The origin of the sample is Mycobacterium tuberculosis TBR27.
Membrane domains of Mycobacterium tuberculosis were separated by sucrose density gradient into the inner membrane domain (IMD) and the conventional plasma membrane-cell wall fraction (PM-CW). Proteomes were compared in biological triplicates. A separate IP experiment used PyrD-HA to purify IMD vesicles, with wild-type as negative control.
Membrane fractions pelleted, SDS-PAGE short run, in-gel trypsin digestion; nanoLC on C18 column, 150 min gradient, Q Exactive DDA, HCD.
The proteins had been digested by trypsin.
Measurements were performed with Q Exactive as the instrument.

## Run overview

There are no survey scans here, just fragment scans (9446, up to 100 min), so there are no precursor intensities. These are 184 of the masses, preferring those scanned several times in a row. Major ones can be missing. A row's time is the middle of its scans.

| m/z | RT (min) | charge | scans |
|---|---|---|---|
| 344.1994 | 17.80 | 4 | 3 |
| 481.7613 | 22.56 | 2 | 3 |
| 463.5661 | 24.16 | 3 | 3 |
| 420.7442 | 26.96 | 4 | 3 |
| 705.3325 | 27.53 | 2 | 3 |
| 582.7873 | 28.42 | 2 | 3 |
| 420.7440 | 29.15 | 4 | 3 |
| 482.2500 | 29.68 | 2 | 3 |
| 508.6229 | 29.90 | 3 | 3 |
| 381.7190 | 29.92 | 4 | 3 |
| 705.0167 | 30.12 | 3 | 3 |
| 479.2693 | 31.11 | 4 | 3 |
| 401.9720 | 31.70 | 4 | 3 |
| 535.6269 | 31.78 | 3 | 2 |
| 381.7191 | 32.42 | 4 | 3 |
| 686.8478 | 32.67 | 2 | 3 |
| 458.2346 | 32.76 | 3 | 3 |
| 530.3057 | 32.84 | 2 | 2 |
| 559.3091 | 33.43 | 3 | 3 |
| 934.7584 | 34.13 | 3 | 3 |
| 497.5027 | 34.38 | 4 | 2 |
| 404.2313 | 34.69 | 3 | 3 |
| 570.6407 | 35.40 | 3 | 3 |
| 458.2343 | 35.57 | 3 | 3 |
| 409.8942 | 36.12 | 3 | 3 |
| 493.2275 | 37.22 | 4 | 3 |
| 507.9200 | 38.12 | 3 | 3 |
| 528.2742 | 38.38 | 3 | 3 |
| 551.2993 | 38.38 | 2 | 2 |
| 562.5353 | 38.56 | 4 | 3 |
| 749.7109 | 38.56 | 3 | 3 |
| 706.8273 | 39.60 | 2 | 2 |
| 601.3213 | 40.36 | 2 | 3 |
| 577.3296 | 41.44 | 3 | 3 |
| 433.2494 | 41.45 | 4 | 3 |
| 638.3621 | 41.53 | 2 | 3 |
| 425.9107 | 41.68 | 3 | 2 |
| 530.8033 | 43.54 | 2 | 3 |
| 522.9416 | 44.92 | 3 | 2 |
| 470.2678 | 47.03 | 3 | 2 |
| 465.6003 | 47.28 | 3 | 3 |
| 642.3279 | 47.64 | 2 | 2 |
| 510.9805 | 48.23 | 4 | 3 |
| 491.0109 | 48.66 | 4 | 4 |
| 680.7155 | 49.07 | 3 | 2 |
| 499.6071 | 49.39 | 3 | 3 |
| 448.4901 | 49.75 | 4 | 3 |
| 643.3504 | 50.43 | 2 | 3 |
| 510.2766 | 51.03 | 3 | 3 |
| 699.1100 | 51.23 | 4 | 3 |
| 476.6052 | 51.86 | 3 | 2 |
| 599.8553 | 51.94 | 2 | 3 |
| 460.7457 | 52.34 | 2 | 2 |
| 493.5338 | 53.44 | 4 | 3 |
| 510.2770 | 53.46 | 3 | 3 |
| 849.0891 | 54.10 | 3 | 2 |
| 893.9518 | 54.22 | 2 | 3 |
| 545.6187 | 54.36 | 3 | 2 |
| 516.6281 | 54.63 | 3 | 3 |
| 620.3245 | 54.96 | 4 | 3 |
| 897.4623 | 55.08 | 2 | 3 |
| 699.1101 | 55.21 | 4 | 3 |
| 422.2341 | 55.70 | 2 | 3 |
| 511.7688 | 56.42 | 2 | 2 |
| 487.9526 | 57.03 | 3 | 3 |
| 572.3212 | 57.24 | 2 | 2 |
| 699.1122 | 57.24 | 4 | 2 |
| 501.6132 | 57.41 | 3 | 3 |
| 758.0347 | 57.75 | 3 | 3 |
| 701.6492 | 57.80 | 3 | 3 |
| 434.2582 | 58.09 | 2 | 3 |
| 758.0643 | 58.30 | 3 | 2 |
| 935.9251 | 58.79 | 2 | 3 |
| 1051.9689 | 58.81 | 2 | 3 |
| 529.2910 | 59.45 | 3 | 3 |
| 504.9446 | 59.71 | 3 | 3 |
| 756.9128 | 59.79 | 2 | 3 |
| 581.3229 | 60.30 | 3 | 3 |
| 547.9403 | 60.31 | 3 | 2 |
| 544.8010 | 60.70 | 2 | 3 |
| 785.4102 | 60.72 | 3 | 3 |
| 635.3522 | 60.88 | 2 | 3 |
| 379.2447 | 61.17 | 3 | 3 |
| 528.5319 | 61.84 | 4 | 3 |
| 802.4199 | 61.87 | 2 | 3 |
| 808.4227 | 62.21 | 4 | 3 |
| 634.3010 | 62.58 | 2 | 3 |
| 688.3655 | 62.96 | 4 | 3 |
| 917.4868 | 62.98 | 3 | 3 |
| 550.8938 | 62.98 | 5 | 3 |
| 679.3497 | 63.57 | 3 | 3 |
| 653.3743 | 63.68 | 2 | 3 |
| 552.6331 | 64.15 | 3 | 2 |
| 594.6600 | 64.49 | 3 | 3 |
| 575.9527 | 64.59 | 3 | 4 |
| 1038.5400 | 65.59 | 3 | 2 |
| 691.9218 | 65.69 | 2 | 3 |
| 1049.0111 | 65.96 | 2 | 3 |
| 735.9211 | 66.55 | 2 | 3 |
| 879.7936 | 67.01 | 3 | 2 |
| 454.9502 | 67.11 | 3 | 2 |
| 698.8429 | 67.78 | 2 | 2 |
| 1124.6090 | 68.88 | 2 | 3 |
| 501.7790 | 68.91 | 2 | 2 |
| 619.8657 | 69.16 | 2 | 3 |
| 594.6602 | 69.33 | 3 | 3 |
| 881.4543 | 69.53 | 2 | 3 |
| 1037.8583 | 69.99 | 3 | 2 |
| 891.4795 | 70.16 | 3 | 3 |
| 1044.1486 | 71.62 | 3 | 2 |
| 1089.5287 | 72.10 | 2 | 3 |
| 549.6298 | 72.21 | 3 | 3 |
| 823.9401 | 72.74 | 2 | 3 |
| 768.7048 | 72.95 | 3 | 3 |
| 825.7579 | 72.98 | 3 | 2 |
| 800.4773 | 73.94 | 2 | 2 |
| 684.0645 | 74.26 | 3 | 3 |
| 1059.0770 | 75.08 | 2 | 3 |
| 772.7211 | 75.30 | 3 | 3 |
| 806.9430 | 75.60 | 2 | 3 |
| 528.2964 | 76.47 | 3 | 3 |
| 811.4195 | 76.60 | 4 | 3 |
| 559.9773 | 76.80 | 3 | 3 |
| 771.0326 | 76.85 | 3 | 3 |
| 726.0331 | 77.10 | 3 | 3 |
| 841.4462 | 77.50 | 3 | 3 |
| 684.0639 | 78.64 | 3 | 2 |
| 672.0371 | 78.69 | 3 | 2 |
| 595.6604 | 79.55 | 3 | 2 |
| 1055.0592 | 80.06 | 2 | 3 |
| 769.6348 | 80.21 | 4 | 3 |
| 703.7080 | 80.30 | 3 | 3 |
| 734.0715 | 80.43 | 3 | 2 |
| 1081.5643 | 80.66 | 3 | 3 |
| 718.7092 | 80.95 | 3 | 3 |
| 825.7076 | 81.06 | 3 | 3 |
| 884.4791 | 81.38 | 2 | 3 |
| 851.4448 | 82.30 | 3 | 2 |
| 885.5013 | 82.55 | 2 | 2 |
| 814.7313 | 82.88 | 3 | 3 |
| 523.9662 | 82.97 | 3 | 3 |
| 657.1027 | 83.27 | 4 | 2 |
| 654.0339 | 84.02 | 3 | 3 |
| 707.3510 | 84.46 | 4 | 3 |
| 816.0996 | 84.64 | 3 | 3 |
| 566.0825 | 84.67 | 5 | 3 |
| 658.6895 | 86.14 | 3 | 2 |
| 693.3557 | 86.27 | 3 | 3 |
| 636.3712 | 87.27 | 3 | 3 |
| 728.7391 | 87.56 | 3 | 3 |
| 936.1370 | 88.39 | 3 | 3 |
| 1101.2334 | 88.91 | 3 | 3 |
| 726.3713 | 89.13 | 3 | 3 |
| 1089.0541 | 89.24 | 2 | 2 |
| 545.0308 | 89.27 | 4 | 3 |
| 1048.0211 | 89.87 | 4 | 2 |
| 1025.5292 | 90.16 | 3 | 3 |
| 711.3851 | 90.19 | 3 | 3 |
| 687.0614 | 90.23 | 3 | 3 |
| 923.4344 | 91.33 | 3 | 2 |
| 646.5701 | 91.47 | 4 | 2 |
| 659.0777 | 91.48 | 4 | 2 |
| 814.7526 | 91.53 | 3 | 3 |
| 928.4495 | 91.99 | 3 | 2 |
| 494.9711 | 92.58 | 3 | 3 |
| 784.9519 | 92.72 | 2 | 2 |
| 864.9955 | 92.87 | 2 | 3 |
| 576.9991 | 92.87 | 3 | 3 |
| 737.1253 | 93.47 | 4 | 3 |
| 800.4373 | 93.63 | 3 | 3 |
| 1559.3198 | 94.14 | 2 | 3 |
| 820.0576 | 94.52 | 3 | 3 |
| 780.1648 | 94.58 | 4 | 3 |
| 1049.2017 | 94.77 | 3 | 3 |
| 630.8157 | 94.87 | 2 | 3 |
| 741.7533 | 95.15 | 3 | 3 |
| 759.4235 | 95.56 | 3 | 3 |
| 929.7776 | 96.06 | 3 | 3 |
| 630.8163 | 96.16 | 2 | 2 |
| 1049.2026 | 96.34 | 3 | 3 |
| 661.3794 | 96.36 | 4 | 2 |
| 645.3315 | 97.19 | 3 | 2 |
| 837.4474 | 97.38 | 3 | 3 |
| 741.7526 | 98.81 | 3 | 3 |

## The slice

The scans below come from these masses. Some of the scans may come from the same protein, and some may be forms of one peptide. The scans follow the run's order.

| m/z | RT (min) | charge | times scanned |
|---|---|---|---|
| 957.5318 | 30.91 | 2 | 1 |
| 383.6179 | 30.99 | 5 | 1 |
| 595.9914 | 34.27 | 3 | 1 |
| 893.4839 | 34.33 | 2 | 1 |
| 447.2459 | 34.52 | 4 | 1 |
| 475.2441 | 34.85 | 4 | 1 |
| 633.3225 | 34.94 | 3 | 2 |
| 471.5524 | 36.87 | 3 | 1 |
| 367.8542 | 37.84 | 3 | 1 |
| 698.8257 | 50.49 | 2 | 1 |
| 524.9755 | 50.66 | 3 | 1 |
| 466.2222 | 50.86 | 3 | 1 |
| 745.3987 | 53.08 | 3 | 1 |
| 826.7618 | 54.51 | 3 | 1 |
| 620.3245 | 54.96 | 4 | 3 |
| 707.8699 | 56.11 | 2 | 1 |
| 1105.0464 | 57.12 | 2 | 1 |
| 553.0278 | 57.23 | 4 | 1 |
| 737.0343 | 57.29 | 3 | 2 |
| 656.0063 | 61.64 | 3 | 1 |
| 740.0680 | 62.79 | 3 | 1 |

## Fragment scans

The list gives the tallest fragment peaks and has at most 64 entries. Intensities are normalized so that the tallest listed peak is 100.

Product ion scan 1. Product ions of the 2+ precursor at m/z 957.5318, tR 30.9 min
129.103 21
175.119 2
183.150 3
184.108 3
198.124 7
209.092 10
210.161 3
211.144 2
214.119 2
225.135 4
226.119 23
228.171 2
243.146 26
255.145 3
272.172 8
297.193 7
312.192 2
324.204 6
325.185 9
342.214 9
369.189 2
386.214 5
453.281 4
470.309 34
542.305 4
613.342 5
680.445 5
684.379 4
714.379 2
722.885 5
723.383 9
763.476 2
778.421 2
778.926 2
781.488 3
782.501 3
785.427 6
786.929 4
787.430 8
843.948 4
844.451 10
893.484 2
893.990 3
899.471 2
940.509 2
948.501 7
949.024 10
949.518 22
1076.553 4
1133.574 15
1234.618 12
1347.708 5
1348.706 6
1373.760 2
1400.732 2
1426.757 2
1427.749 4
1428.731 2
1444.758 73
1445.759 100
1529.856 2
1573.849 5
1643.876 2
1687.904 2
Proposed peptide: KVNKPLTGQYTAAGVNPR (99%)
Source protein: Large ribosomal subunit protein uL3 (rplC, P9WH87)
Fragment ions: {"175.119": "y1", "272.172": "y2", "386.214": "y3", "542.305": "y5", "613.342": "y6", "684.379": "y7", "785.427": "y8", "1076.553": "y10", "1133.574": "y11", "1234.618": "y12", "1347.708": "y13", "1444.758": "y14", "722.885": "y14²⁺", "786.929": "y15²⁺", "843.948": "y16²⁺", "893.484": "y17²⁺", "228.171": "b2", "342.214": "b3", "470.309": "b4", "680.445": "b6", "781.488": "b7", "255.145": "y2-NH3", "369.189": "y3-NH3", "1426.757": "y14-H2O", "778.421": "y15-NH3²⁺", "210.161": "b2-H2O", "211.144": "b2-NH3", "324.204": "b3-H2O", "325.185": "b3-NH3", "453.281": "b4-NH3", "763.476": "b7-H2O", "949.024": "prec-NH3²⁺", "214.119": "internal VN", "243.146": "internal NK", "312.192": "internal PLT", "723.383": "y14²⁺ iso1", "778.926": "y15-NH3²⁺ iso1", "782.501": "b7 iso1", "787.430": "y15²⁺ iso1", "893.990": "y17²⁺ iso1", "1348.706": "y13 iso1", "1445.759": "y14 iso1"}

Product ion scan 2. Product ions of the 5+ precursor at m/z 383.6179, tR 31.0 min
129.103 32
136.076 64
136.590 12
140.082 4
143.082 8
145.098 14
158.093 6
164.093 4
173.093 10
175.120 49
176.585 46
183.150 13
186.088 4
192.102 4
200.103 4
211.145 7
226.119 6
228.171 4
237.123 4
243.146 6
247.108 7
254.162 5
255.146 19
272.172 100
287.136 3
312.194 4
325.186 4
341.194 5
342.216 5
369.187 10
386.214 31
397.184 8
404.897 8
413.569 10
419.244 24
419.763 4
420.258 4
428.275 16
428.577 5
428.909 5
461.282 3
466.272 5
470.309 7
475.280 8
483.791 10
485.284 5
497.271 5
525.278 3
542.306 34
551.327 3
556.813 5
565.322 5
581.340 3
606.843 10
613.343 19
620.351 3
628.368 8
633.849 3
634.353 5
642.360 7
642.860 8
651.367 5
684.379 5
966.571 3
The same neutral mass as scan 1, in a different charge state and at about the same time. Shared peaks include scan 1's b3, b4, y1, y2, y3, y5, y6 and y7.
Proposed peptide: KVNKPLTGQYTAAGVNPR (99%)
Source protein: Large ribosomal subunit protein uL3 (rplC, P9WH87)
Fragment ions: {"175.120": "y1", "272.172": "y2", "136.590": "y2²⁺", "386.214": "y3", "485.284": "y4", "243.146": "y4²⁺", "542.306": "y5", "613.343": "y6", "684.379": "y7", "228.171": "b2", "342.216": "b3", "470.309": "b4", "419.763": "b8²⁺", "966.571": "b9", "483.791": "b9²⁺", "565.322": "b10²⁺", "651.367": "b12²⁺", "158.093": "y1-NH3", "254.162": "y2-H2O", "255.146": "y2-NH3", "369.187": "y3-NH3", "525.278": "y5-NH3", "211.145": "b2-NH3", "325.186": "b3-NH3", "475.280": "b9-NH3²⁺", "556.813": "b10-NH3²⁺", "606.843": "b11-H2O²⁺", "642.360": "b12-H2O²⁺", "143.082": "internal AA", "145.098": "internal TA-CO", "173.093": "internal TA", "186.088": "internal GQ", "200.103": "internal AAG", "287.136": "internal TGQ", "312.194": "internal PLT", "497.271": "internal PLTGQ", "136.076": "imm(Y)", "420.258": "b8²⁺ iso1", "642.860": "b12-H2O²⁺ iso1"}

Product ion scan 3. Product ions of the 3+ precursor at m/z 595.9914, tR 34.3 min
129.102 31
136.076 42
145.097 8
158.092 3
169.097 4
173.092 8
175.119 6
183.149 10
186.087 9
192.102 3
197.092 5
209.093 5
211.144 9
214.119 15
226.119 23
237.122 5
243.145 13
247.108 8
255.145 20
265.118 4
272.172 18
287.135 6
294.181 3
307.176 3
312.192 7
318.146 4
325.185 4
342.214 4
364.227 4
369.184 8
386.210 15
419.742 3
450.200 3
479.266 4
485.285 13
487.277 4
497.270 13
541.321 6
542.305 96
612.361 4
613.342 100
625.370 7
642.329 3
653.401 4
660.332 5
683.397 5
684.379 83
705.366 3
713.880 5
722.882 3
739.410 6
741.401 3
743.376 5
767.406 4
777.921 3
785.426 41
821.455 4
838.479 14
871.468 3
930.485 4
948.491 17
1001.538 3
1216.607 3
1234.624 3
Relative to scan 1, the neutral mass is about 128.10 Da lighter. Recurring here: that scan's y2, y3, y5, y6, y7, y8, y12 and y14²⁺. Shifted by that mass: scan 1's b3 to 214.119 (b2 here), b4 to 342.214 (b3 here), b7 to 653.401 (b6 here).
Proposed peptide: VNKPLTGQYTAAGVNPR (99%)
Source protein: Large ribosomal subunit protein uL3 (rplC, P9WH87)
Fragment ions: {"175.119": "y1", "272.172": "y2", "386.210": "y3", "485.285": "y4", "243.145": "y4²⁺", "542.305": "y5", "613.342": "y6", "307.176": "y6²⁺", "684.379": "y7", "785.426": "y8", "948.491": "y9", "1234.624": "y12", "722.882": "y14²⁺", "214.119": "b2", "342.214": "b3", "653.401": "b6", "838.479": "b8", "419.742": "b8²⁺", "1001.538": "b9", "158.092": "y1-NH3", "255.145": "y2-NH3", "369.184": "y3-NH3", "930.485": "y9-H2O", "1216.607": "y12-H2O", "713.880": "y14-H2O²⁺", "777.921": "y15-H2O²⁺", "197.092": "b2-NH3", "325.185": "b3-NH3", "821.455": "b8-NH3", "145.097": "internal TA-CO", "173.092": "internal TA", "183.149": "internal PL-CO", "186.087": "internal GQ", "211.144": "internal PL", "237.122": "internal YT-CO", "247.108": "internal YT-H2O", "265.118": "internal YT", "287.135": "internal TGQ", "294.181": "internal PLT-H2O", "312.192": "internal PLT", "450.200": "internal TGQY", "497.270": "internal PLTGQ", "660.332": "internal PLTGQY", "136.076": "imm(Y)"}

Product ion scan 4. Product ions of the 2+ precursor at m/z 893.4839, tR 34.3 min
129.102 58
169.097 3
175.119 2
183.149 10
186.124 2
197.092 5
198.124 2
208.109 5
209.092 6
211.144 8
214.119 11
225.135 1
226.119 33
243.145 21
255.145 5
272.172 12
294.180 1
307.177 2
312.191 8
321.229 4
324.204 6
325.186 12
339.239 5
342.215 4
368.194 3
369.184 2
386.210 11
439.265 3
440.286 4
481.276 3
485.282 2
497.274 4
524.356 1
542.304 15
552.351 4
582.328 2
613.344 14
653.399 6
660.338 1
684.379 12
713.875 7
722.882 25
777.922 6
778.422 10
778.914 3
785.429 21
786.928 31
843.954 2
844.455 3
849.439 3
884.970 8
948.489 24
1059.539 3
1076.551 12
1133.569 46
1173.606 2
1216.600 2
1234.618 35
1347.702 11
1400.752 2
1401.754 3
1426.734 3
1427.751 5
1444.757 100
The same neutral mass as scan 3, at another charge and at about the same time. Shared peaks include that scan's y4, y5, y6, y7, y8, y9, y12 and y14²⁺.
Proposed peptide: VNKPLTGQYTAAGVNPR (99%)
Source protein: Large ribosomal subunit protein uL3 (rplC, P9WH87)
Fragment ions: {"175.119": "y1", "272.172": "y2", "386.210": "y3", "485.282": "y4", "542.304": "y5", "613.344": "y6", "684.379": "y7", "785.429": "y8", "948.489": "y9", "1076.551": "y10", "1133.569": "y11", "1234.618": "y12", "1347.702": "y13", "1444.757": "y14", "722.882": "y14²⁺", "786.928": "y15²⁺", "843.954": "y16²⁺", "214.119": "b2", "342.215": "b3", "439.265": "b4", "552.351": "b5", "653.399": "b6", "1400.752": "b14", "255.145": "y2-NH3", "1216.600": "y12-H2O", "1426.734": "y14-H2O", "713.875": "y14-H2O²⁺", "777.922": "y15-H2O²⁺", "778.422": "y15-NH3²⁺", "197.092": "b2-NH3", "324.204": "b3-H2O", "325.186": "b3-NH3", "186.124": "a2", "524.356": "a5", "884.970": "prec-NH3²⁺", "183.149": "internal PL-CO", "211.144": "internal PL", "243.145": "internal NK", "294.180": "internal PLT-H2O", "312.191": "internal PLT", "339.239": "internal KPL", "368.194": "internal GVNP", "440.286": "internal KPLT", "497.274": "internal PLTGQ", "660.338": "internal PLTGQY", "778.914": "y15-NH3²⁺ iso1", "844.455": "y16²⁺ iso1", "1427.751": "y14-H2O iso1"}

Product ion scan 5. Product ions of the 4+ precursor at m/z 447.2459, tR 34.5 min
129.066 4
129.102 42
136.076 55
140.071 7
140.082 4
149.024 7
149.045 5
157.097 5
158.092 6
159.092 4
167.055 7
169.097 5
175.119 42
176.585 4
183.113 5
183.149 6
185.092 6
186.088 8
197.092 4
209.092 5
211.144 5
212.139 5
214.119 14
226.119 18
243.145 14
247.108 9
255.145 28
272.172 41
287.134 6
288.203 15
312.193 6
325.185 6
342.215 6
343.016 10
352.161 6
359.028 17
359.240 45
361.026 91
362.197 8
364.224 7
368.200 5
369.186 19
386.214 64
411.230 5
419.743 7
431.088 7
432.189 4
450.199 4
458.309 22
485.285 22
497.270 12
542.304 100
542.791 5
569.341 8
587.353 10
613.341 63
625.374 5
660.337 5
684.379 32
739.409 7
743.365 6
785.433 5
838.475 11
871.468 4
Same neutral mass as scan 4, at another charge and at about the same time. The peaks in common include that scan's y1, y2, y3, y4, y5, y6, y7 and y8.
Proposed peptide: VNKPLTGQYTAAGVNPR (99%)
Source protein: Large ribosomal subunit protein uL3 (rplC, P9WH87)
Fragment ions: {"175.119": "y1", "272.172": "y2", "386.214": "y3", "485.285": "y4", "243.145": "y4²⁺", "542.304": "y5", "613.341": "y6", "684.379": "y7", "785.433": "y8", "214.119": "b2", "342.215": "b3", "838.475": "b8", "419.743": "b8²⁺", "158.092": "y1-NH3", "255.145": "y2-NH3", "368.200": "y3-H2O", "369.186": "y3-NH3", "197.092": "b2-NH3", "325.185": "b3-NH3", "411.230": "b8-NH3²⁺", "542.791": "b10-H2O²⁺", "129.066": "internal AG", "129.102": "internal GV-CO", "157.097": "internal GV", "183.149": "internal PL-CO", "186.088": "internal GQ", "211.144": "internal PL", "287.134": "internal TGQ", "312.193": "internal PLT", "450.199": "internal TGQY", "497.270": "internal PLTGQ", "660.337": "internal PLTGQY", "136.076": "imm(Y)"}

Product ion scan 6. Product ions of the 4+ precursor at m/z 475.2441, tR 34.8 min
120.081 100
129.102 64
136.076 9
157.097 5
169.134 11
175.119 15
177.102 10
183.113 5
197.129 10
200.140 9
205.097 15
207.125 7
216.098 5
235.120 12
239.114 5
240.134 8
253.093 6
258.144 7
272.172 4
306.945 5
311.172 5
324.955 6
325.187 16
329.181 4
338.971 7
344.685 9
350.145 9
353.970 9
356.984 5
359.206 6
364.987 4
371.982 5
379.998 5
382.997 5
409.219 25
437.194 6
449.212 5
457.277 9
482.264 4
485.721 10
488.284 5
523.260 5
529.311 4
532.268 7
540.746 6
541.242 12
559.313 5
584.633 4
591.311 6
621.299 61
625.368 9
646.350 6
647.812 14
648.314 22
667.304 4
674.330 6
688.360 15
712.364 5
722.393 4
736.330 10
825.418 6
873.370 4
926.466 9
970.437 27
Proposed peptide: FGVTAKPVQPHDPDYAR (99%)
Source protein: F420H(2)-dependent quinone reductase Rv1261c (Rv1261c, P9WP13)
Fragment ions: {"175.119": "y1", "409.219": "y3", "621.299": "y5", "736.330": "y6", "437.194": "y7²⁺", "970.437": "y8", "485.721": "y8²⁺", "647.812": "y11²⁺", "532.268": "y14³⁺", "205.097": "b2", "540.746": "y9-H2O²⁺", "541.242": "y9-NH3²⁺", "177.102": "a2", "129.102": "internal GV-CO", "157.097": "internal GV", "169.134": "internal PV-CO", "197.129": "internal PV", "200.140": "internal AK", "207.125": "internal PH-CO", "235.120": "internal PH", "240.134": "internal GVT-H2O", "253.093": "internal HD", "258.144": "internal GVT", "325.187": "internal PVQ", "329.181": "internal GVTA", "350.145": "internal PHD", "674.330": "internal PVQPHD", "120.081": "imm(F)", "136.076": "imm(Y)", "648.314": "y11²⁺ iso1"}
Probably co-isolated: KSGALPALVHTHPSETVR (4+, m/z 475.77): b5 457.277, y5 591.311, b7 625.368, y6 688.360, y7 825.418, y8 926.466

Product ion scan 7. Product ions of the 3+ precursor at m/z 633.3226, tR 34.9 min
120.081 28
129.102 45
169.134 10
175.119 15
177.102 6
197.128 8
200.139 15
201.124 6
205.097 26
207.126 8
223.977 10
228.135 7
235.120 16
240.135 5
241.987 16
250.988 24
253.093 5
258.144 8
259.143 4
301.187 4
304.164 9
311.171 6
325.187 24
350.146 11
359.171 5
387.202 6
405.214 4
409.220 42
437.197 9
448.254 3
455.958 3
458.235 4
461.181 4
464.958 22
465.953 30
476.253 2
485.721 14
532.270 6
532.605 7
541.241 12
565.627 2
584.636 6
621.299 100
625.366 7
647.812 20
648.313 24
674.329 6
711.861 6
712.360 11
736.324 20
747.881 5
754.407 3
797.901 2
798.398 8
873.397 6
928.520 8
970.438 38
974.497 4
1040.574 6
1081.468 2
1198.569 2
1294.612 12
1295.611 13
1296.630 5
Same neutral mass as scan 6, in a different charge state and at about the same time. The peaks in common include scan 6's y3, y5, y6, y7²⁺, y8, y8²⁺, y11²⁺ and y14³⁺.
Proposed peptide: FGVTAKPVQPHDPDYAR (99%)
Source protein: F420H(2)-dependent quinone reductase Rv1261c (Rv1261c, P9WP13)
Fragment ions: {"175.119": "y1", "409.220": "y3", "621.299": "y5", "736.324": "y6", "873.397": "y7", "437.197": "y7²⁺", "970.438": "y8", "485.721": "y8²⁺", "1294.612": "y11", "647.812": "y11²⁺", "711.861": "y12²⁺", "797.901": "y14²⁺", "532.270": "y14³⁺", "205.097": "b2", "304.164": "b3", "405.214": "b4", "476.253": "b5", "928.520": "b9", "1081.468": "y9-NH3", "541.241": "y9-NH3²⁺", "387.202": "b4-H2O", "458.235": "b5-H2O", "177.102": "a2", "448.254": "a5", "169.134": "internal PV-CO", "197.128": "internal PV", "200.139": "internal AK", "201.124": "internal VT", "207.126": "internal PH-CO", "228.135": "internal VQ", "235.120": "internal PH", "240.135": "internal GVT-H2O", "253.093": "internal HD", "258.144": "internal GVT", "301.187": "internal TAK", "325.187": "internal PVQ", "350.146": "internal PHD", "674.329": "internal PVQPHD", "120.081": "imm(F)", "532.605": "y14³⁺ iso1", "648.313": "y11²⁺ iso1", "712.360": "y12²⁺ iso1", "1295.611": "y11 iso1", "1296.630": "y11 iso2"}

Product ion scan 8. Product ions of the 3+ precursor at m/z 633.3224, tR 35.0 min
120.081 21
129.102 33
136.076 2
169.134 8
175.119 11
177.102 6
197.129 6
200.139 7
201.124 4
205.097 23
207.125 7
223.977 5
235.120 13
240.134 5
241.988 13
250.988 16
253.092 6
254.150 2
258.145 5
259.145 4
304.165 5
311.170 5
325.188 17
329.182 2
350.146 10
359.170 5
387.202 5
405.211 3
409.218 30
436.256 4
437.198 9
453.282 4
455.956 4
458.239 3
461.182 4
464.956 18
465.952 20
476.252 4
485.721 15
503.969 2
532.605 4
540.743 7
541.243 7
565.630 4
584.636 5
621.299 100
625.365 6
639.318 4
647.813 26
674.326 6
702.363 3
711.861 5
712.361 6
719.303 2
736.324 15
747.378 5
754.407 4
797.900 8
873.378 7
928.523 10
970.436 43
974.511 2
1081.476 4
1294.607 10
The same precursor as scan 7 and at about the same time. The peaks in common include that scan's y7, y7²⁺, y8, y8²⁺, y11, y11²⁺, y12²⁺ and y14²⁺.
Proposed peptide: FGVTAKPVQPHDPDYAR (99%)
Source protein: F420H(2)-dependent quinone reductase Rv1261c (Rv1261c, P9WP13)
Fragment ions: {"175.119": "y1", "409.218": "y3", "621.299": "y5", "736.324": "y6", "873.378": "y7", "437.198": "y7²⁺", "970.436": "y8", "485.721": "y8²⁺", "1294.607": "y11", "647.813": "y11²⁺", "711.861": "y12²⁺", "747.378": "y13²⁺", "797.900": "y14²⁺", "205.097": "b2", "304.165": "b3", "405.211": "b4", "476.252": "b5", "928.523": "b9", "719.303": "y6-NH3", "1081.476": "y9-NH3", "540.743": "y9-H2O²⁺", "541.243": "y9-NH3²⁺", "387.202": "b4-H2O", "458.239": "b5-H2O", "177.102": "a2", "169.134": "internal PV-CO", "197.129": "internal PV", "200.139": "internal AK", "201.124": "internal VT", "207.125": "internal PH-CO", "235.120": "internal PH", "240.134": "internal GVT-H2O", "253.092": "internal HD", "258.145": "internal GVT", "325.188": "internal PVQ", "329.182": "internal GVTA", "350.146": "internal PHD", "453.282": "internal KPVQ", "674.326": "internal PVQPHD", "120.081": "imm(F)", "136.076": "imm(Y)", "712.361": "y12²⁺ iso1"}

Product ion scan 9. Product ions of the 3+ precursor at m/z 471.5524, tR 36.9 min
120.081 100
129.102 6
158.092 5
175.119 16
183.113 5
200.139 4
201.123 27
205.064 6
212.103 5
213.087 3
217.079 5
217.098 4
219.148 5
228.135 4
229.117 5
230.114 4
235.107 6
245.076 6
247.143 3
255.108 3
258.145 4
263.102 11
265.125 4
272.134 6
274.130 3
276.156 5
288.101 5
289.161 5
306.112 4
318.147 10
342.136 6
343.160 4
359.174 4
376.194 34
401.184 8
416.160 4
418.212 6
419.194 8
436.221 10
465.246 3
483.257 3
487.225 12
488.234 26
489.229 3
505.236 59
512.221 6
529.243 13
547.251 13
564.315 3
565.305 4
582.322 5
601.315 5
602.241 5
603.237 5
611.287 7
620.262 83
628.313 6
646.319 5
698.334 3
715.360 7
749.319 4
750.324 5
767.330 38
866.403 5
Proposed peptide: LGM[Oxidation]TQVFDESNR (99%)
Source protein: Large ribosomal subunit protein uL3 (rplC, P9WH87)
Fragment ions: {"175.119": "y1", "289.161": "y2", "376.194": "y3", "505.236": "y4", "620.262": "y5", "767.330": "y6", "866.403": "y7", "318.147": "b3", "419.194": "b4", "547.251": "b5", "646.319": "b6", "158.092": "y1-NH3", "272.134": "y2-NH3", "487.225": "y4-H2O", "603.237": "y5-NH3", "749.319": "y6-H2O", "401.184": "b4-H2O", "483.257": "b5-CH4SO", "529.243": "b5-H2O", "582.322": "b6-CH4SO", "628.313": "b6-H2O", "200.139": "internal QV-CO", "205.064": "internal GM[Oxidation]", "212.103": "internal TQ-H2O", "217.079": "internal ES", "219.148": "internal VF-CO", "228.135": "internal QV", "230.114": "internal TQ", "235.107": "internal FD-CO", "245.076": "internal DE", "247.143": "internal VF", "263.102": "internal FD", "288.101": "internal GM[Oxidation]T-H2O", "306.112": "internal GM[Oxidation]T", "120.081": "imm(F)"}

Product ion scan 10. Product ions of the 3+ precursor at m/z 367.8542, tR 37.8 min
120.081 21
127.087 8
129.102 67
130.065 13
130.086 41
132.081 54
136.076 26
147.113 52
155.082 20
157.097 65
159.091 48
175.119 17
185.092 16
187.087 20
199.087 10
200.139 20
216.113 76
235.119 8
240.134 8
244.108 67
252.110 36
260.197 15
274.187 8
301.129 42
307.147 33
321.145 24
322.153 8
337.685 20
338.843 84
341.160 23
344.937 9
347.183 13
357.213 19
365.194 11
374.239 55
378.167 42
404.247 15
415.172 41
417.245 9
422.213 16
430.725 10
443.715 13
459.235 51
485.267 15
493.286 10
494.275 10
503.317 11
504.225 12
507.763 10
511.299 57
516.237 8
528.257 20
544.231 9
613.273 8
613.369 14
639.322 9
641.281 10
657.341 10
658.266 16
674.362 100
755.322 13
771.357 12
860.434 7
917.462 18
Proposed peptide: SPGWYHNLK (99%)
Source protein: F420H(2)-dependent quinone reductase Rv1261c (Rv1261c, P9WP13)
Fragment ions: {"147.113": "y1", "260.197": "y2", "374.239": "y3", "511.299": "y4", "674.362": "y5", "337.685": "y5²⁺", "860.434": "y6", "430.725": "y6²⁺", "917.462": "y7", "459.235": "y7²⁺", "507.763": "y8²⁺", "338.843": "y8³⁺", "185.092": "b2", "129.102": "y1-H2O", "130.086": "y1-NH3", "357.213": "y3-NH3", "493.286": "y4-H2O", "494.275": "y4-NH3", "657.341": "y5-NH3", "422.213": "y6-NH3²⁺", "157.097": "a2", "341.160": "internal PGW", "365.194": "internal HNL", "415.172": "internal YHN", "504.225": "internal PGWY", "528.257": "internal YHNL", "544.231": "internal GWYH", "641.281": "internal PGWYH", "755.322": "internal PGWYHN", "136.076": "imm(Y)", "159.091": "imm(W)"}

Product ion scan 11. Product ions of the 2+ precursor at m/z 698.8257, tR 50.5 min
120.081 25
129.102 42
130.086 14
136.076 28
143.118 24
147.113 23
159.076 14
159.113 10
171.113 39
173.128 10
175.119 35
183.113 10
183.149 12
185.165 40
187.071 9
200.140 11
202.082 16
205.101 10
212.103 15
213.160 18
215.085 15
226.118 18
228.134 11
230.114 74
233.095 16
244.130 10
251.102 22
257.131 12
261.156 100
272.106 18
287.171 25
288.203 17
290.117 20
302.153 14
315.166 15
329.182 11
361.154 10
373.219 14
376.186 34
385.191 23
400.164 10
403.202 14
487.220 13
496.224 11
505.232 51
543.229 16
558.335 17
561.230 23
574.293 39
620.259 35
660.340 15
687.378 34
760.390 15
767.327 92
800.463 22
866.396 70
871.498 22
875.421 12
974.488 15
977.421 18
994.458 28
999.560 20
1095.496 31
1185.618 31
Relative to scan 9, this peptide measures about 16.00 Da lighter. Recurring here: scan 9's y1, y3, y4, y5, y6 and y7. Shifted by that mass: that scan's b3 to 302.153, b4 to 403.202.
Proposed peptide: LGMTQVFDESNR (90%)
Source protein: Large ribosomal subunit protein uL3 (rplC, P9WH87)
Fragment ions: {"175.119": "y1", "376.186": "y3", "505.232": "y4", "620.259": "y5", "767.327": "y6", "866.396": "y7", "994.458": "y8", "1095.496": "y9", "171.113": "b2", "302.153": "b3", "403.202": "b4", "487.220": "y4-H2O", "977.421": "y8-NH3", "385.191": "b4-H2O", "143.118": "a2", "272.106": "internal GMT-H2O", "290.117": "internal GMT", "329.182": "internal TQV", "361.154": "internal MTQ", "120.081": "imm(F)"}
Probably co-isolated: SGGIVTQEAPIHVSNVMVVDSDGKPTR (4+, m/z 699.11): b3 202.082, b4 315.166, y3 373.219, y5 558.335, y7 760.390, y8 875.421, y9 974.488

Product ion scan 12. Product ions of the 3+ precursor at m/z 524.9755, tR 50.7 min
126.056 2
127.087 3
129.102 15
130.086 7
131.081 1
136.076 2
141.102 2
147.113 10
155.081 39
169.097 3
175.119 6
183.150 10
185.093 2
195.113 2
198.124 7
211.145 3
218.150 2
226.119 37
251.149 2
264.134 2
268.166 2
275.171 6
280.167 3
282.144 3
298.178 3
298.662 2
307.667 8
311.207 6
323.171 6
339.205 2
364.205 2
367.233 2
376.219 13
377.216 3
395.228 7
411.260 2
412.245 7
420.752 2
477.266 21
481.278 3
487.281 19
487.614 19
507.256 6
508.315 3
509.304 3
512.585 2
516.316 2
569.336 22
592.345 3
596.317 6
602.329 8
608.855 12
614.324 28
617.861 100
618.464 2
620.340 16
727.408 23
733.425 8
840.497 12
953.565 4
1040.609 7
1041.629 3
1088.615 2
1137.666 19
Proposed peptide: IPGAPPSLLLHTTGAK (99%)
Source protein: F420H(2)-dependent quinone reductase Rv1261c (Rv1261c, P9WP13)
Fragment ions: {"147.113": "y1", "218.150": "y2", "275.171": "y3", "376.219": "y4", "477.266": "y5", "614.324": "y6", "307.667": "y6²⁺", "727.408": "y7", "364.205": "y7²⁺", "840.497": "y8", "420.752": "y8²⁺", "1040.609": "y10", "1137.666": "y11", "569.336": "y11²⁺", "617.861": "y12²⁺", "487.281": "y15³⁺", "211.145": "b2", "268.166": "b3", "339.205": "b4", "620.340": "b7", "733.425": "b8", "129.102": "y1-H2O", "130.086": "y1-NH3", "596.317": "y6-H2O", "298.662": "y6-H2O²⁺", "608.855": "y12-H2O²⁺", "602.329": "b7-H2O", "183.150": "a2", "311.207": "a4", "592.345": "a7", "127.087": "internal PG-CO", "141.102": "internal AP-CO", "155.081": "internal PG", "169.097": "internal AP", "185.093": "internal PS", "195.113": "internal PP", "226.119": "internal PGA", "251.149": "internal LH", "264.134": "internal PPS-H2O", "280.167": "internal PSL-H2O", "282.144": "internal PPS", "298.178": "internal PSL", "323.171": "internal PGAP", "395.228": "internal PPSL", "411.260": "internal PSLL", "507.256": "internal PGAPPS", "508.315": "internal PPSLL", "377.216": "y4 iso1", "487.614": "y15³⁺ iso1", "1041.629": "y10 iso1"}

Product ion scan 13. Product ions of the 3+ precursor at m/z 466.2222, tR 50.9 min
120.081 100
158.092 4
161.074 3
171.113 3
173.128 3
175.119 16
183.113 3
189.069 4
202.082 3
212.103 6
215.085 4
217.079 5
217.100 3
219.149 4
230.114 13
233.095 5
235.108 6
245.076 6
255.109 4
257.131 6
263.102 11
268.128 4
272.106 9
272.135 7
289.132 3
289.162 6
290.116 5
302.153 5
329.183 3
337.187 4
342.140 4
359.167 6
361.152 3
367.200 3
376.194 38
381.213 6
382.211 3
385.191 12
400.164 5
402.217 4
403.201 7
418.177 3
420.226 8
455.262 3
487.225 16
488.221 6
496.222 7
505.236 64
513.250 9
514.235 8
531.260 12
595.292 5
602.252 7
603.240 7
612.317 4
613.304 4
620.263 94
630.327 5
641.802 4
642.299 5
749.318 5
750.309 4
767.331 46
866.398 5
Same neutral mass as scan 11, in a different charge state and at about the same time. Shared peaks include scan 11's b3, b4, y1, y3, y4, y5, y6 and y7.
Proposed peptide: LGMTQVFDESNR (99%)
Source protein: Large ribosomal subunit protein uL3 (rplC, P9WH87)
Fragment ions: {"175.119": "y1", "289.162": "y2", "376.194": "y3", "505.236": "y4", "620.263": "y5", "767.331": "y6", "866.398": "y7", "171.113": "b2", "302.153": "b3", "403.201": "b4", "531.260": "b5", "630.327": "b6", "158.092": "y1-NH3", "272.135": "y2-NH3", "359.167": "y3-NH3", "487.225": "y4-H2O", "602.252": "y5-H2O", "603.240": "y5-NH3", "749.318": "y6-H2O", "750.309": "y6-NH3", "385.191": "b4-H2O", "513.250": "b5-H2O", "514.235": "b5-NH3", "612.317": "b6-H2O", "613.304": "b6-NH3", "161.074": "internal GM-CO", "189.069": "internal GM", "202.082": "internal SN", "212.103": "internal TQ-H2O", "215.085": "internal MT-H2O", "217.079": "internal ES", "230.114": "internal TQ", "233.095": "internal MT", "235.108": "internal FD-CO", "245.076": "internal DE", "263.102": "internal FD", "272.106": "internal GMT-H2O", "290.116": "internal GMT", "329.183": "internal TQV", "361.152": "internal MTQ", "418.177": "internal GMTQ", "120.081": "imm(F)", "488.221": "y4-H2O iso1"}

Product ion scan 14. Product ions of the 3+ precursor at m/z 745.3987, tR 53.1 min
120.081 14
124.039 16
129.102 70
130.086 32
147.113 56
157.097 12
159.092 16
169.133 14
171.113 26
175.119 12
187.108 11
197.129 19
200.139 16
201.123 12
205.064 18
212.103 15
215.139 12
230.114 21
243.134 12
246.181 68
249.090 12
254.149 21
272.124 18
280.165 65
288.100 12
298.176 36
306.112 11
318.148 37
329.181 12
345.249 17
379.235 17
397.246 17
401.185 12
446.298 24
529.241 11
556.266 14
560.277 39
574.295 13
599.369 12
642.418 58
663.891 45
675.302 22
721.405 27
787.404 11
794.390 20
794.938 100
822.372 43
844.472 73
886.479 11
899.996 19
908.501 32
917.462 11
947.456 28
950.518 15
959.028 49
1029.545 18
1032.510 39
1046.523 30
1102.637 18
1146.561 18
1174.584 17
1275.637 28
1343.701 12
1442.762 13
Proposed peptide: LGM[Oxidation]TQVFDESNRVVPVTVVK (99%)
Source protein: Large ribosomal subunit protein uL3 (rplC, P9WH87)
Fragment ions: {"147.113": "y1", "246.181": "y2", "345.249": "y3", "446.298": "y4", "642.418": "y6", "599.369": "y11²⁺", "663.891": "y12²⁺", "721.405": "y13²⁺", "794.938": "y14²⁺", "844.472": "y15²⁺", "908.501": "y16²⁺", "959.028": "y17²⁺", "171.113": "b2", "318.148": "b3", "129.102": "y1-H2O", "130.086": "y1-NH3", "215.139": "y4-NH3²⁺", "899.996": "y16-NH3²⁺", "950.518": "y17-NH3²⁺", "254.149": "b3-CH4SO", "401.185": "b4-H2O", "529.241": "b5-H2O", "169.133": "internal VP-CO", "197.129": "internal VP", "201.123": "internal VT", "205.064": "internal GM[Oxidation]", "212.103": "internal TQ-H2O", "230.114": "internal TQ", "249.090": "internal M[Oxidation]T", "280.165": "internal PVT-H2O", "288.100": "internal GM[Oxidation]T-H2O", "298.176": "internal PVT", "306.112": "internal GM[Oxidation]T", "329.181": "internal TQV", "397.246": "internal VPVT", "120.081": "imm(F)"}

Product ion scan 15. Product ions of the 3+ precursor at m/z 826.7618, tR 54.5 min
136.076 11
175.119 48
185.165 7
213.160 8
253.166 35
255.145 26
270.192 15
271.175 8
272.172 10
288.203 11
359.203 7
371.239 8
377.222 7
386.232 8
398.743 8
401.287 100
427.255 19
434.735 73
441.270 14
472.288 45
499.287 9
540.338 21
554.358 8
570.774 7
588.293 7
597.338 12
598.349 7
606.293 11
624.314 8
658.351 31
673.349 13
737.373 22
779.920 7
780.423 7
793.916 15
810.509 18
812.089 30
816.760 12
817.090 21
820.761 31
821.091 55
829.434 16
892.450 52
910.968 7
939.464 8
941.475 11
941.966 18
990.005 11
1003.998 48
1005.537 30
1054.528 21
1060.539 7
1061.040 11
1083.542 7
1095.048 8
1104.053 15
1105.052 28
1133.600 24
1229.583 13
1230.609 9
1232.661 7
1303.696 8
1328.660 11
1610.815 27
Proposed peptide: IRTPERDGYSAVQLAYGEISPR (99%)
Source protein: Large ribosomal subunit protein uL3 (rplC, P9WH87)
Fragment ions: {"175.119": "y1", "272.172": "y2", "359.203": "y3", "472.288": "y4", "658.351": "y6", "892.450": "y8", "1005.537": "y9", "1133.600": "y10", "1232.661": "y11", "1303.696": "y12", "1610.815": "y15", "941.475": "y17²⁺", "1054.528": "y19²⁺", "1105.052": "y20²⁺", "270.192": "b2", "371.239": "b3", "597.338": "b5", "377.222": "b6²⁺", "434.735": "b7²⁺", "588.293": "b10²⁺", "673.349": "b12²⁺", "737.373": "b13²⁺", "793.916": "b14²⁺", "829.434": "b15²⁺", "910.968": "b16²⁺", "1003.998": "b18²⁺", "1060.539": "b19²⁺", "1104.053": "b20²⁺", "255.145": "y2-NH3", "253.166": "b2-NH3", "1229.583": "b11-NH3", "1328.660": "b12-NH3", "1095.048": "b20-H2O²⁺", "820.761": "prec-H2O³⁺", "821.091": "prec-NH3³⁺", "136.076": "imm(Y)", "598.349": "b5 iso1", "941.966": "y17²⁺ iso1", "1061.040": "b19²⁺ iso1"}

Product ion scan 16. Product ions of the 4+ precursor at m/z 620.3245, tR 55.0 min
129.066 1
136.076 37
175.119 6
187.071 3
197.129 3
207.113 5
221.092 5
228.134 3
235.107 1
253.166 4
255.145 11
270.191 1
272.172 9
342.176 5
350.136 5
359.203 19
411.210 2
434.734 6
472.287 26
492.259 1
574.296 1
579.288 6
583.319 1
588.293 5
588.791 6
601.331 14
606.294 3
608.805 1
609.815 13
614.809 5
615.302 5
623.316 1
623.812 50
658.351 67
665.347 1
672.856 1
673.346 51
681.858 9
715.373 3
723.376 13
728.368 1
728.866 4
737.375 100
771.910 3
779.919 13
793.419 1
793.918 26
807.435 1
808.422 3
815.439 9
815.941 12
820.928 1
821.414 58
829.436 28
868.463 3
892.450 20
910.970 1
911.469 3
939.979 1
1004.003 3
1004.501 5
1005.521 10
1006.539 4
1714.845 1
Same neutral mass as scan 15, at another charge and at about the same time. Recurring here: scan 15's b16²⁺, b18²⁺, y1, y2, y3, y4, y6 and y8.
Proposed peptide: IRTPERDGYSAVQLAYGEISPR (99%)
Source protein: Large ribosomal subunit protein uL3 (rplC, P9WH87)
Fragment ions: {"175.119": "y1", "272.172": "y2", "359.203": "y3", "472.287": "y4", "601.331": "y5", "658.351": "y6", "821.414": "y7", "411.210": "y7²⁺", "892.450": "y8", "270.191": "b2", "868.463": "b7", "434.734": "b7²⁺", "588.293": "b10²⁺", "623.812": "b11²⁺", "673.346": "b12²⁺", "737.375": "b13²⁺", "793.918": "b14²⁺", "829.436": "b15²⁺", "910.970": "b16²⁺", "1004.003": "b18²⁺", "255.145": "y2-NH3", "342.176": "y3-NH3", "228.134": "y4-NH3²⁺", "583.319": "y5-H2O", "253.166": "b2-NH3", "579.288": "b10-H2O²⁺", "614.809": "b11-H2O²⁺", "615.302": "b11-NH3²⁺", "728.368": "b13-H2O²⁺", "728.866": "b13-NH3²⁺", "820.928": "b15-NH3²⁺", "187.071": "internal GE", "207.113": "internal AY-CO", "221.092": "internal GY", "235.107": "internal AY", "350.136": "internal YGE", "136.076": "imm(Y)", "588.791": "b10²⁺ iso1", "1004.501": "b18²⁺ iso1"}

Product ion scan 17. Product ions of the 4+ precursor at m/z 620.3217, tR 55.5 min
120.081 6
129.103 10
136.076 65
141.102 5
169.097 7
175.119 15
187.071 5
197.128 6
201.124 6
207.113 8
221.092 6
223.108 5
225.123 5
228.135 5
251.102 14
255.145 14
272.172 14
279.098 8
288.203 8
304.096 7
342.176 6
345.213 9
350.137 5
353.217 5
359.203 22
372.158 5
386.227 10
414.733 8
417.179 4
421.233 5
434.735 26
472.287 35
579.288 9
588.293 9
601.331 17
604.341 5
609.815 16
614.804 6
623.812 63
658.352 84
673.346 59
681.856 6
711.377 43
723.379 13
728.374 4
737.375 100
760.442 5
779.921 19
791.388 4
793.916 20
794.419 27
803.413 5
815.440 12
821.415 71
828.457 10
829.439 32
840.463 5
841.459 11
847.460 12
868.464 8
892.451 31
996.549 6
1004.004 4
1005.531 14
The same neutral mass as scan 15, at another charge. The peaks in common include scan 15's b18²⁺, y1, y2, y3, y4, y6, y8 and y9.
Proposed peptide: IRTPERDGYSAVQLAYGEISPR (99%)
Source protein: Large ribosomal subunit protein uL3 (rplC, P9WH87)
Fragment ions: {"175.119": "y1", "272.172": "y2", "359.203": "y3", "472.287": "y4", "601.331": "y5", "658.352": "y6", "821.415": "y7", "892.451": "y8", "1005.531": "y9", "868.464": "b7", "434.735": "b7²⁺", "588.293": "b10²⁺", "623.812": "b11²⁺", "673.346": "b12²⁺", "737.375": "b13²⁺", "793.916": "b14²⁺", "829.439": "b15²⁺", "1004.004": "b18²⁺", "255.145": "y2-NH3", "342.176": "y3-NH3", "228.135": "y4-NH3²⁺", "579.288": "b10-H2O²⁺", "614.804": "b11-H2O²⁺", "728.374": "b13-H2O²⁺", "840.463": "a7", "187.071": "internal GE", "201.124": "internal IS", "221.092": "internal GY", "223.108": "internal YS-CO", "251.102": "internal YS", "350.137": "internal YGE", "136.076": "imm(Y)", "794.419": "b14²⁺ iso1"}

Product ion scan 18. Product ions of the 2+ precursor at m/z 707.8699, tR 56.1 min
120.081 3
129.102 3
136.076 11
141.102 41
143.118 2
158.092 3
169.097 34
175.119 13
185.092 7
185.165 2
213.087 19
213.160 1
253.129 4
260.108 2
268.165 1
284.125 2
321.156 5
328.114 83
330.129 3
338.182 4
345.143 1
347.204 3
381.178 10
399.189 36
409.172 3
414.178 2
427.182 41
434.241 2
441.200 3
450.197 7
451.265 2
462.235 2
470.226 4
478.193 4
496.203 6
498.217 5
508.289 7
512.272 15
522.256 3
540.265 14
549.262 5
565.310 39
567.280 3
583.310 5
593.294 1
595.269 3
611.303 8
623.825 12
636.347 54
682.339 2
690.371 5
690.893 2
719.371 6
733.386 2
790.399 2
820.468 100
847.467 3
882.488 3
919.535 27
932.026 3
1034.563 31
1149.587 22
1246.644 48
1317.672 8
Proposed peptide: PAPDDVLAAGGLYR (90%)
Fragment ions: {"175.119": "y1", "338.182": "y2", "451.265": "y3", "508.289": "y4", "565.310": "y5", "636.347": "y6", "820.468": "y8", "919.535": "y9", "1034.563": "y10", "1149.587": "y11", "1246.644": "y12", "623.825": "y12²⁺", "1317.672": "y13", "169.097": "b2", "381.178": "b4", "496.203": "b5", "595.269": "b6", "158.092": "y1-NH3", "321.156": "y2-NH3", "434.241": "y3-NH3", "478.193": "b5-H2O", "141.102": "a2", "567.280": "a6", "185.092": "internal PD-CO", "185.165": "internal VL-CO", "213.087": "internal PD", "213.160": "internal VL", "284.125": "internal APD", "328.114": "internal PDD", "330.129": "internal DDV", "427.182": "internal PDDV", "540.265": "internal PDDVL", "611.303": "internal PDDVLA", "136.076": "imm(Y)"}

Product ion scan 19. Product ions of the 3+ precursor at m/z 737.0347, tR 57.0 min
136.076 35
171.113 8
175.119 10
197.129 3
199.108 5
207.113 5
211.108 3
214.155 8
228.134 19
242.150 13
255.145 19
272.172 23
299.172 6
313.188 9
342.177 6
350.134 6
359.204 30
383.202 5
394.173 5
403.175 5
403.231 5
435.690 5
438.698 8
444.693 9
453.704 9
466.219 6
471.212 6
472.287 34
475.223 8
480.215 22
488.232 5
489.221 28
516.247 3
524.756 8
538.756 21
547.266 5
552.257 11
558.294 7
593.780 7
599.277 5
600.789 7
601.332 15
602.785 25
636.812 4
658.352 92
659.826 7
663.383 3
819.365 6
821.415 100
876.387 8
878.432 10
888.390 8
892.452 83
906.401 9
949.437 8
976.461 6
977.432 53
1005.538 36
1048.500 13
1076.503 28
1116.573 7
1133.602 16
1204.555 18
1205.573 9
Against scan 17, this peptide measures about 269.18 Da lighter. Shared peaks include that scan's y2, y3, y4, y5, y6, y7, y8 and y9. Shifted by that mass, divided by the ion's charge: scan 17's b7 to 599.277 (b5 here), b10²⁺ to 453.704 (b8²⁺ here), b11²⁺ to 489.221 (b9²⁺ here), b12²⁺ to 538.756 (b10²⁺ here), b13²⁺ to 602.785 (b11²⁺ here).
Proposed peptide: TPERDGYSAVQLAYGEISPR (99%)
Source protein: Large ribosomal subunit protein uL3 (rplC, P9WH87)
Fragment ions: {"175.119": "y1", "272.172": "y2", "359.204": "y3", "472.287": "y4", "601.332": "y5", "658.352": "y6", "821.415": "y7", "892.452": "y8", "1005.538": "y9", "1133.602": "y10", "199.108": "b2", "599.277": "b5", "819.365": "b7", "906.401": "b8", "453.704": "b8²⁺", "977.432": "b9", "489.221": "b9²⁺", "1076.503": "b10", "538.756": "b10²⁺", "1204.555": "b11", "602.785": "b11²⁺", "255.145": "y2-NH3", "342.177": "y3-NH3", "228.134": "y4-NH3²⁺", "1116.573": "y10-NH3", "558.294": "y10-H2O²⁺", "888.390": "b8-H2O", "444.693": "b8-H2O²⁺", "480.215": "b9-H2O²⁺", "593.780": "b11-H2O²⁺", "171.113": "a2", "949.437": "a9", "1048.500": "a10", "214.155": "internal QL-CO", "242.150": "internal QL", "299.172": "internal AVQ", "313.188": "internal QLA", "350.134": "internal YGE", "383.202": "internal PER", "136.076": "imm(Y)", "1205.573": "b11 iso1"}

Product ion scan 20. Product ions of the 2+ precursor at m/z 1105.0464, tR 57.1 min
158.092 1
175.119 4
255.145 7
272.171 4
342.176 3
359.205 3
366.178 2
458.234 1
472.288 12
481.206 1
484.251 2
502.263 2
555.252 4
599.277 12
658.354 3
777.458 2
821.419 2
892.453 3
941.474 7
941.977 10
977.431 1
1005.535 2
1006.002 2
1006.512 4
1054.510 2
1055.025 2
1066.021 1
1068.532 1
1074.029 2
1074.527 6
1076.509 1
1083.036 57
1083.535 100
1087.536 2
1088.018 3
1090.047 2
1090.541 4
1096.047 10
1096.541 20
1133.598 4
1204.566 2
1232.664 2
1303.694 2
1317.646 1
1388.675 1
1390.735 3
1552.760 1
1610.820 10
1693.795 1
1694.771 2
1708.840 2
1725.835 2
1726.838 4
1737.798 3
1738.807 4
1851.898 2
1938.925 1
The same neutral mass as scan 19, at another charge and at about the same time. The peaks in common include that scan's y2, y3, y4, y6, y7, y8, y9 and y10.
Proposed peptide: TPERDGYSAVQLAYGEISPR (99%)
Source protein: Large ribosomal subunit protein uL3 (rplC, P9WH87)
Fragment ions: {"175.119": "y1", "272.171": "y2", "359.205": "y3", "472.288": "y4", "658.354": "y6", "821.419": "y7", "892.453": "y8", "1005.535": "y9", "1133.598": "y10", "1232.664": "y11", "1303.694": "y12", "1390.735": "y13", "1610.820": "y15", "1725.835": "y16", "941.474": "y17²⁺", "1006.002": "y18²⁺", "1054.510": "y19²⁺", "484.251": "b4", "599.277": "b5", "977.431": "b9", "1076.509": "b10", "1204.566": "b11", "1317.646": "b12", "1388.675": "b13", "1737.798": "b16", "158.092": "y1-NH3", "255.145": "y2-NH3", "342.176": "y3-NH3", "1708.840": "y16-NH3", "1096.047": "prec-H2O²⁺", "1096.541": "prec-NH3²⁺", "555.252": "internal PERDG", "941.977": "y17²⁺ iso1", "1055.025": "y19²⁺ iso1", "1726.838": "y16 iso1", "1738.807": "b16 iso1"}

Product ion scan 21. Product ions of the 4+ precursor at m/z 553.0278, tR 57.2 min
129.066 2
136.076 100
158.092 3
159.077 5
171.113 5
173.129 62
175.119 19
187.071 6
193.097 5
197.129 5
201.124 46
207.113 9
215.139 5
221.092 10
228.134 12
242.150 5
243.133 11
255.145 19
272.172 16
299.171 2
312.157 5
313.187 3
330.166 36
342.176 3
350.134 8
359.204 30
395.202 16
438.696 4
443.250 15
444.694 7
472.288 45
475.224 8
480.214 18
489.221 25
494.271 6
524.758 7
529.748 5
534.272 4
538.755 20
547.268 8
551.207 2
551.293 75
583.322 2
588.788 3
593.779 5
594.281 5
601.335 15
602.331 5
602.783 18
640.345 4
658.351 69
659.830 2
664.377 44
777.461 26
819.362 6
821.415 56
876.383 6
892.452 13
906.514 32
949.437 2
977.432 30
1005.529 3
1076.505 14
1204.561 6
The same neutral mass as scan 19, in a different charge state and at about the same time. Recurring here: that scan's y2, y3, y4, y5, y6, y7, y8 and y9.
Proposed peptide: TPERDGYSAVQLAYGEISPR (99%)
Source protein: Large ribosomal subunit protein uL3 (rplC, P9WH87)
Fragment ions: {"175.119": "y1", "272.172": "y2", "359.204": "y3", "472.288": "y4", "601.335": "y5", "658.351": "y6", "821.415": "y7", "892.452": "y8", "1005.529": "y9", "819.362": "b7", "977.432": "b9", "489.221": "b9²⁺", "1076.505": "b10", "538.755": "b10²⁺", "1204.561": "b11", "602.783": "b11²⁺", "158.092": "y1-NH3", "255.145": "y2-NH3", "342.176": "y3-NH3", "228.134": "y4-NH3²⁺", "583.322": "y5-H2O", "640.345": "y6-H2O", "494.271": "y9-H2O²⁺", "444.694": "b8-H2O²⁺", "480.214": "b9-H2O²⁺", "529.748": "b10-H2O²⁺", "593.779": "b11-H2O²⁺", "171.113": "a2", "949.437": "a9", "159.077": "internal SA", "173.129": "internal IS-CO", "187.071": "internal GE", "193.097": "internal GY-CO", "201.124": "internal IS", "215.139": "internal EI-CO", "221.092": "internal GY", "242.150": "internal QL", "243.133": "internal EI", "299.171": "internal AVQ", "312.157": "internal EIS-H2O", "313.187": "internal QLA", "330.166": "internal EIS", "350.134": "internal YGE", "136.076": "imm(Y)", "594.281": "b11-H2O²⁺ iso1", "602.331": "y5 iso1"}

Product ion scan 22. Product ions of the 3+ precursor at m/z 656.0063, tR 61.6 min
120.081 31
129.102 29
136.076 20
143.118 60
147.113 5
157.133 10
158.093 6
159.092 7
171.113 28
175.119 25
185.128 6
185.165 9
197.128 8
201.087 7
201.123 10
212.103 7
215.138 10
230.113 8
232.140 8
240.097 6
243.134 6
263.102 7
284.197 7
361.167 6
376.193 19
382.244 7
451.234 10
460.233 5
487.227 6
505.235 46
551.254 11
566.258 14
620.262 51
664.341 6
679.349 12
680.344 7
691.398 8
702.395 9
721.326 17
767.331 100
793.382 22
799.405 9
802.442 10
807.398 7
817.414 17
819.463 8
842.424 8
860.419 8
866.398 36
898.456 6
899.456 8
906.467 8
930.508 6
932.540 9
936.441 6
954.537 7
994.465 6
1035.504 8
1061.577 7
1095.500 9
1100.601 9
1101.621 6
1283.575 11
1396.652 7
Compared with scan 13, this peptide measures about 569.35 Da heavier. Shared peaks include that scan's y1, y3, y4, y5, y6 and y7.
Proposed peptide: GILGTKLGMTQVFDESNR (99%)
Source protein: Large ribosomal subunit protein uL3 (rplC, P9WH87)
Fragment ions: {"175.119": "y1", "376.193": "y3", "505.235": "y4", "620.262": "y5", "767.331": "y6", "866.398": "y7", "994.465": "y8", "1095.500": "y9", "1283.575": "y11", "1396.652": "y12", "898.456": "y16²⁺", "171.113": "b2", "284.197": "b3", "158.093": "y1-NH3", "487.227": "y4-H2O", "954.537": "b10-H2O", "143.118": "a2", "212.103": "internal TQ-H2O", "230.113": "internal TQ", "263.102": "internal FD", "120.081": "imm(F)"}

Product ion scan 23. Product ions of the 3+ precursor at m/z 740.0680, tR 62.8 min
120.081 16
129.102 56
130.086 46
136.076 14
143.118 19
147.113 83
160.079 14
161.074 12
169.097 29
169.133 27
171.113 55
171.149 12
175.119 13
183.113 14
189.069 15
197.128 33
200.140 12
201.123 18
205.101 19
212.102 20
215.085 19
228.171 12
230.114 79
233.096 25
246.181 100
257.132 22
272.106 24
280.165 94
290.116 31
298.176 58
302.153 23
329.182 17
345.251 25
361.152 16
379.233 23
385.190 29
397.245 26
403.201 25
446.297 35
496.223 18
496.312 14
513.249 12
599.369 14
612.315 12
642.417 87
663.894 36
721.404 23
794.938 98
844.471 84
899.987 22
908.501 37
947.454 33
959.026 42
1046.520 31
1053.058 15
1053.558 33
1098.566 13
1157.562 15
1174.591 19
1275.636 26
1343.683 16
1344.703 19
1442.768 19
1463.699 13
Compared with scan 14, the neutral mass is about 15.99 Da lighter. The peaks in common include scan 14's y6, y11²⁺, y12²⁺, y13²⁺, y14²⁺, y15²⁺, y16²⁺ and y17²⁺. Moved by the same mass: scan 14's b3 to 302.153.
Proposed peptide: LGMTQVFDESNRVVPVTVVK (99%)
Source protein: Large ribosomal subunit protein uL3 (rplC, P9WH87)
Fragment ions: {"147.113": "y1", "246.181": "y2", "345.251": "y3", "446.297": "y4", "642.417": "y6", "599.369": "y11²⁺", "663.894": "y12²⁺", "721.404": "y13²⁺", "794.938": "y14²⁺", "844.471": "y15²⁺", "908.501": "y16²⁺", "959.026": "y17²⁺", "1053.058": "y19²⁺", "171.113": "b2", "302.153": "b3", "403.201": "b4", "129.102": "y1-H2O", "130.086": "y1-NH3", "228.171": "y2-H2O", "899.987": "y16-NH3²⁺", "385.190": "b4-H2O", "513.249": "b5-H2O", "612.315": "b6-H2O", "143.118": "a2", "161.074": "internal GM-CO", "169.133": "internal VP-CO", "183.113": "internal VT-H2O", "189.069": "internal GM", "197.128": "internal VP", "201.123": "internal VT", "205.101": "internal MT-CO", "212.102": "internal TQ-H2O", "215.085": "internal MT-H2O", "230.114": "internal TQ", "233.096": "internal MT", "272.106": "internal GMT-H2O", "280.165": "internal PVT-H2O", "290.116": "internal GMT", "298.176": "internal PVT", "329.182": "internal TQV", "361.152": "internal MTQ", "397.245": "internal VPVT", "496.312": "internal PVTVV", "120.081": "imm(F)", "1053.558": "y19²⁺ iso1"}

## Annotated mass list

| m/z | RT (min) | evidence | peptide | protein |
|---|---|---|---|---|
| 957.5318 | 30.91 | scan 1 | KVNKPLTGQYTAAGVNPR | rplC |
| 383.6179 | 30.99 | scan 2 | KVNKPLTGQYTAAGVNPR | rplC |
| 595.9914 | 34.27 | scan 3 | VNKPLTGQYTAAGVNPR | rplC |
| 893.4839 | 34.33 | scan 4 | VNKPLTGQYTAAGVNPR | rplC |
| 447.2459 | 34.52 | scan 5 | VNKPLTGQYTAAGVNPR | rplC |
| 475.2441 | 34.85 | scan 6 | FGVTAKPVQPHDPDYAR | Rv1261c |
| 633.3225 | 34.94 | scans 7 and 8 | FGVTAKPVQPHDPDYAR | Rv1261c |
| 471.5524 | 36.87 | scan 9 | LGM[Oxidation]TQVFDESNR | rplC |
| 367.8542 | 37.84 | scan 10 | SPGWYHNLK | Rv1261c |
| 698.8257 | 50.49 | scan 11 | LGMTQVFDESNR | rplC |
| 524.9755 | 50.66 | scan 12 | IPGAPPSLLLHTTGAK | Rv1261c |
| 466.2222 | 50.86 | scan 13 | LGMTQVFDESNR | rplC |
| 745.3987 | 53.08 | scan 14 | LGM[Oxidation]TQVFDESNRVVPVTVVK | rplC |
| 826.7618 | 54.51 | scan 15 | IRTPERDGYSAVQLAYGEISPR | rplC |
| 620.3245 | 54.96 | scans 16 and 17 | IRTPERDGYSAVQLAYGEISPR | rplC |
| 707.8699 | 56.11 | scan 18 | PAPDDVLAAGGLYR | - |
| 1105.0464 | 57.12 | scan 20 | TPERDGYSAVQLAYGEISPR | rplC |
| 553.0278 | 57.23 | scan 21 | TPERDGYSAVQLAYGEISPR | rplC |
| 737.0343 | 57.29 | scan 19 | TPERDGYSAVQLAYGEISPR | rplC |
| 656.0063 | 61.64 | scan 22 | GILGTKLGMTQVFDESNR | rplC |
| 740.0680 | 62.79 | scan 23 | LGMTQVFDESNRVVPVTVVK | rplC |

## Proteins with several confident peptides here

- Scans 1, 2, 3, 4, 5, 9, 11, 13, 14, 15, 16, 17, 19, 20, 21, 22 and 23: 7 peptides of Large ribosomal subunit protein uL3 (rplC, P9WH87). These scans cover residues 5-30 and 39-78 of its 217 residues.
- Scans 6, 7, 8, 10 and 12: 3 peptides of F420H(2)-dependent quinone reductase Rv1261c (Rv1261c, P9WP13). These scans cover residues 34-49, 79-87 and 101-117 of its 149 residues.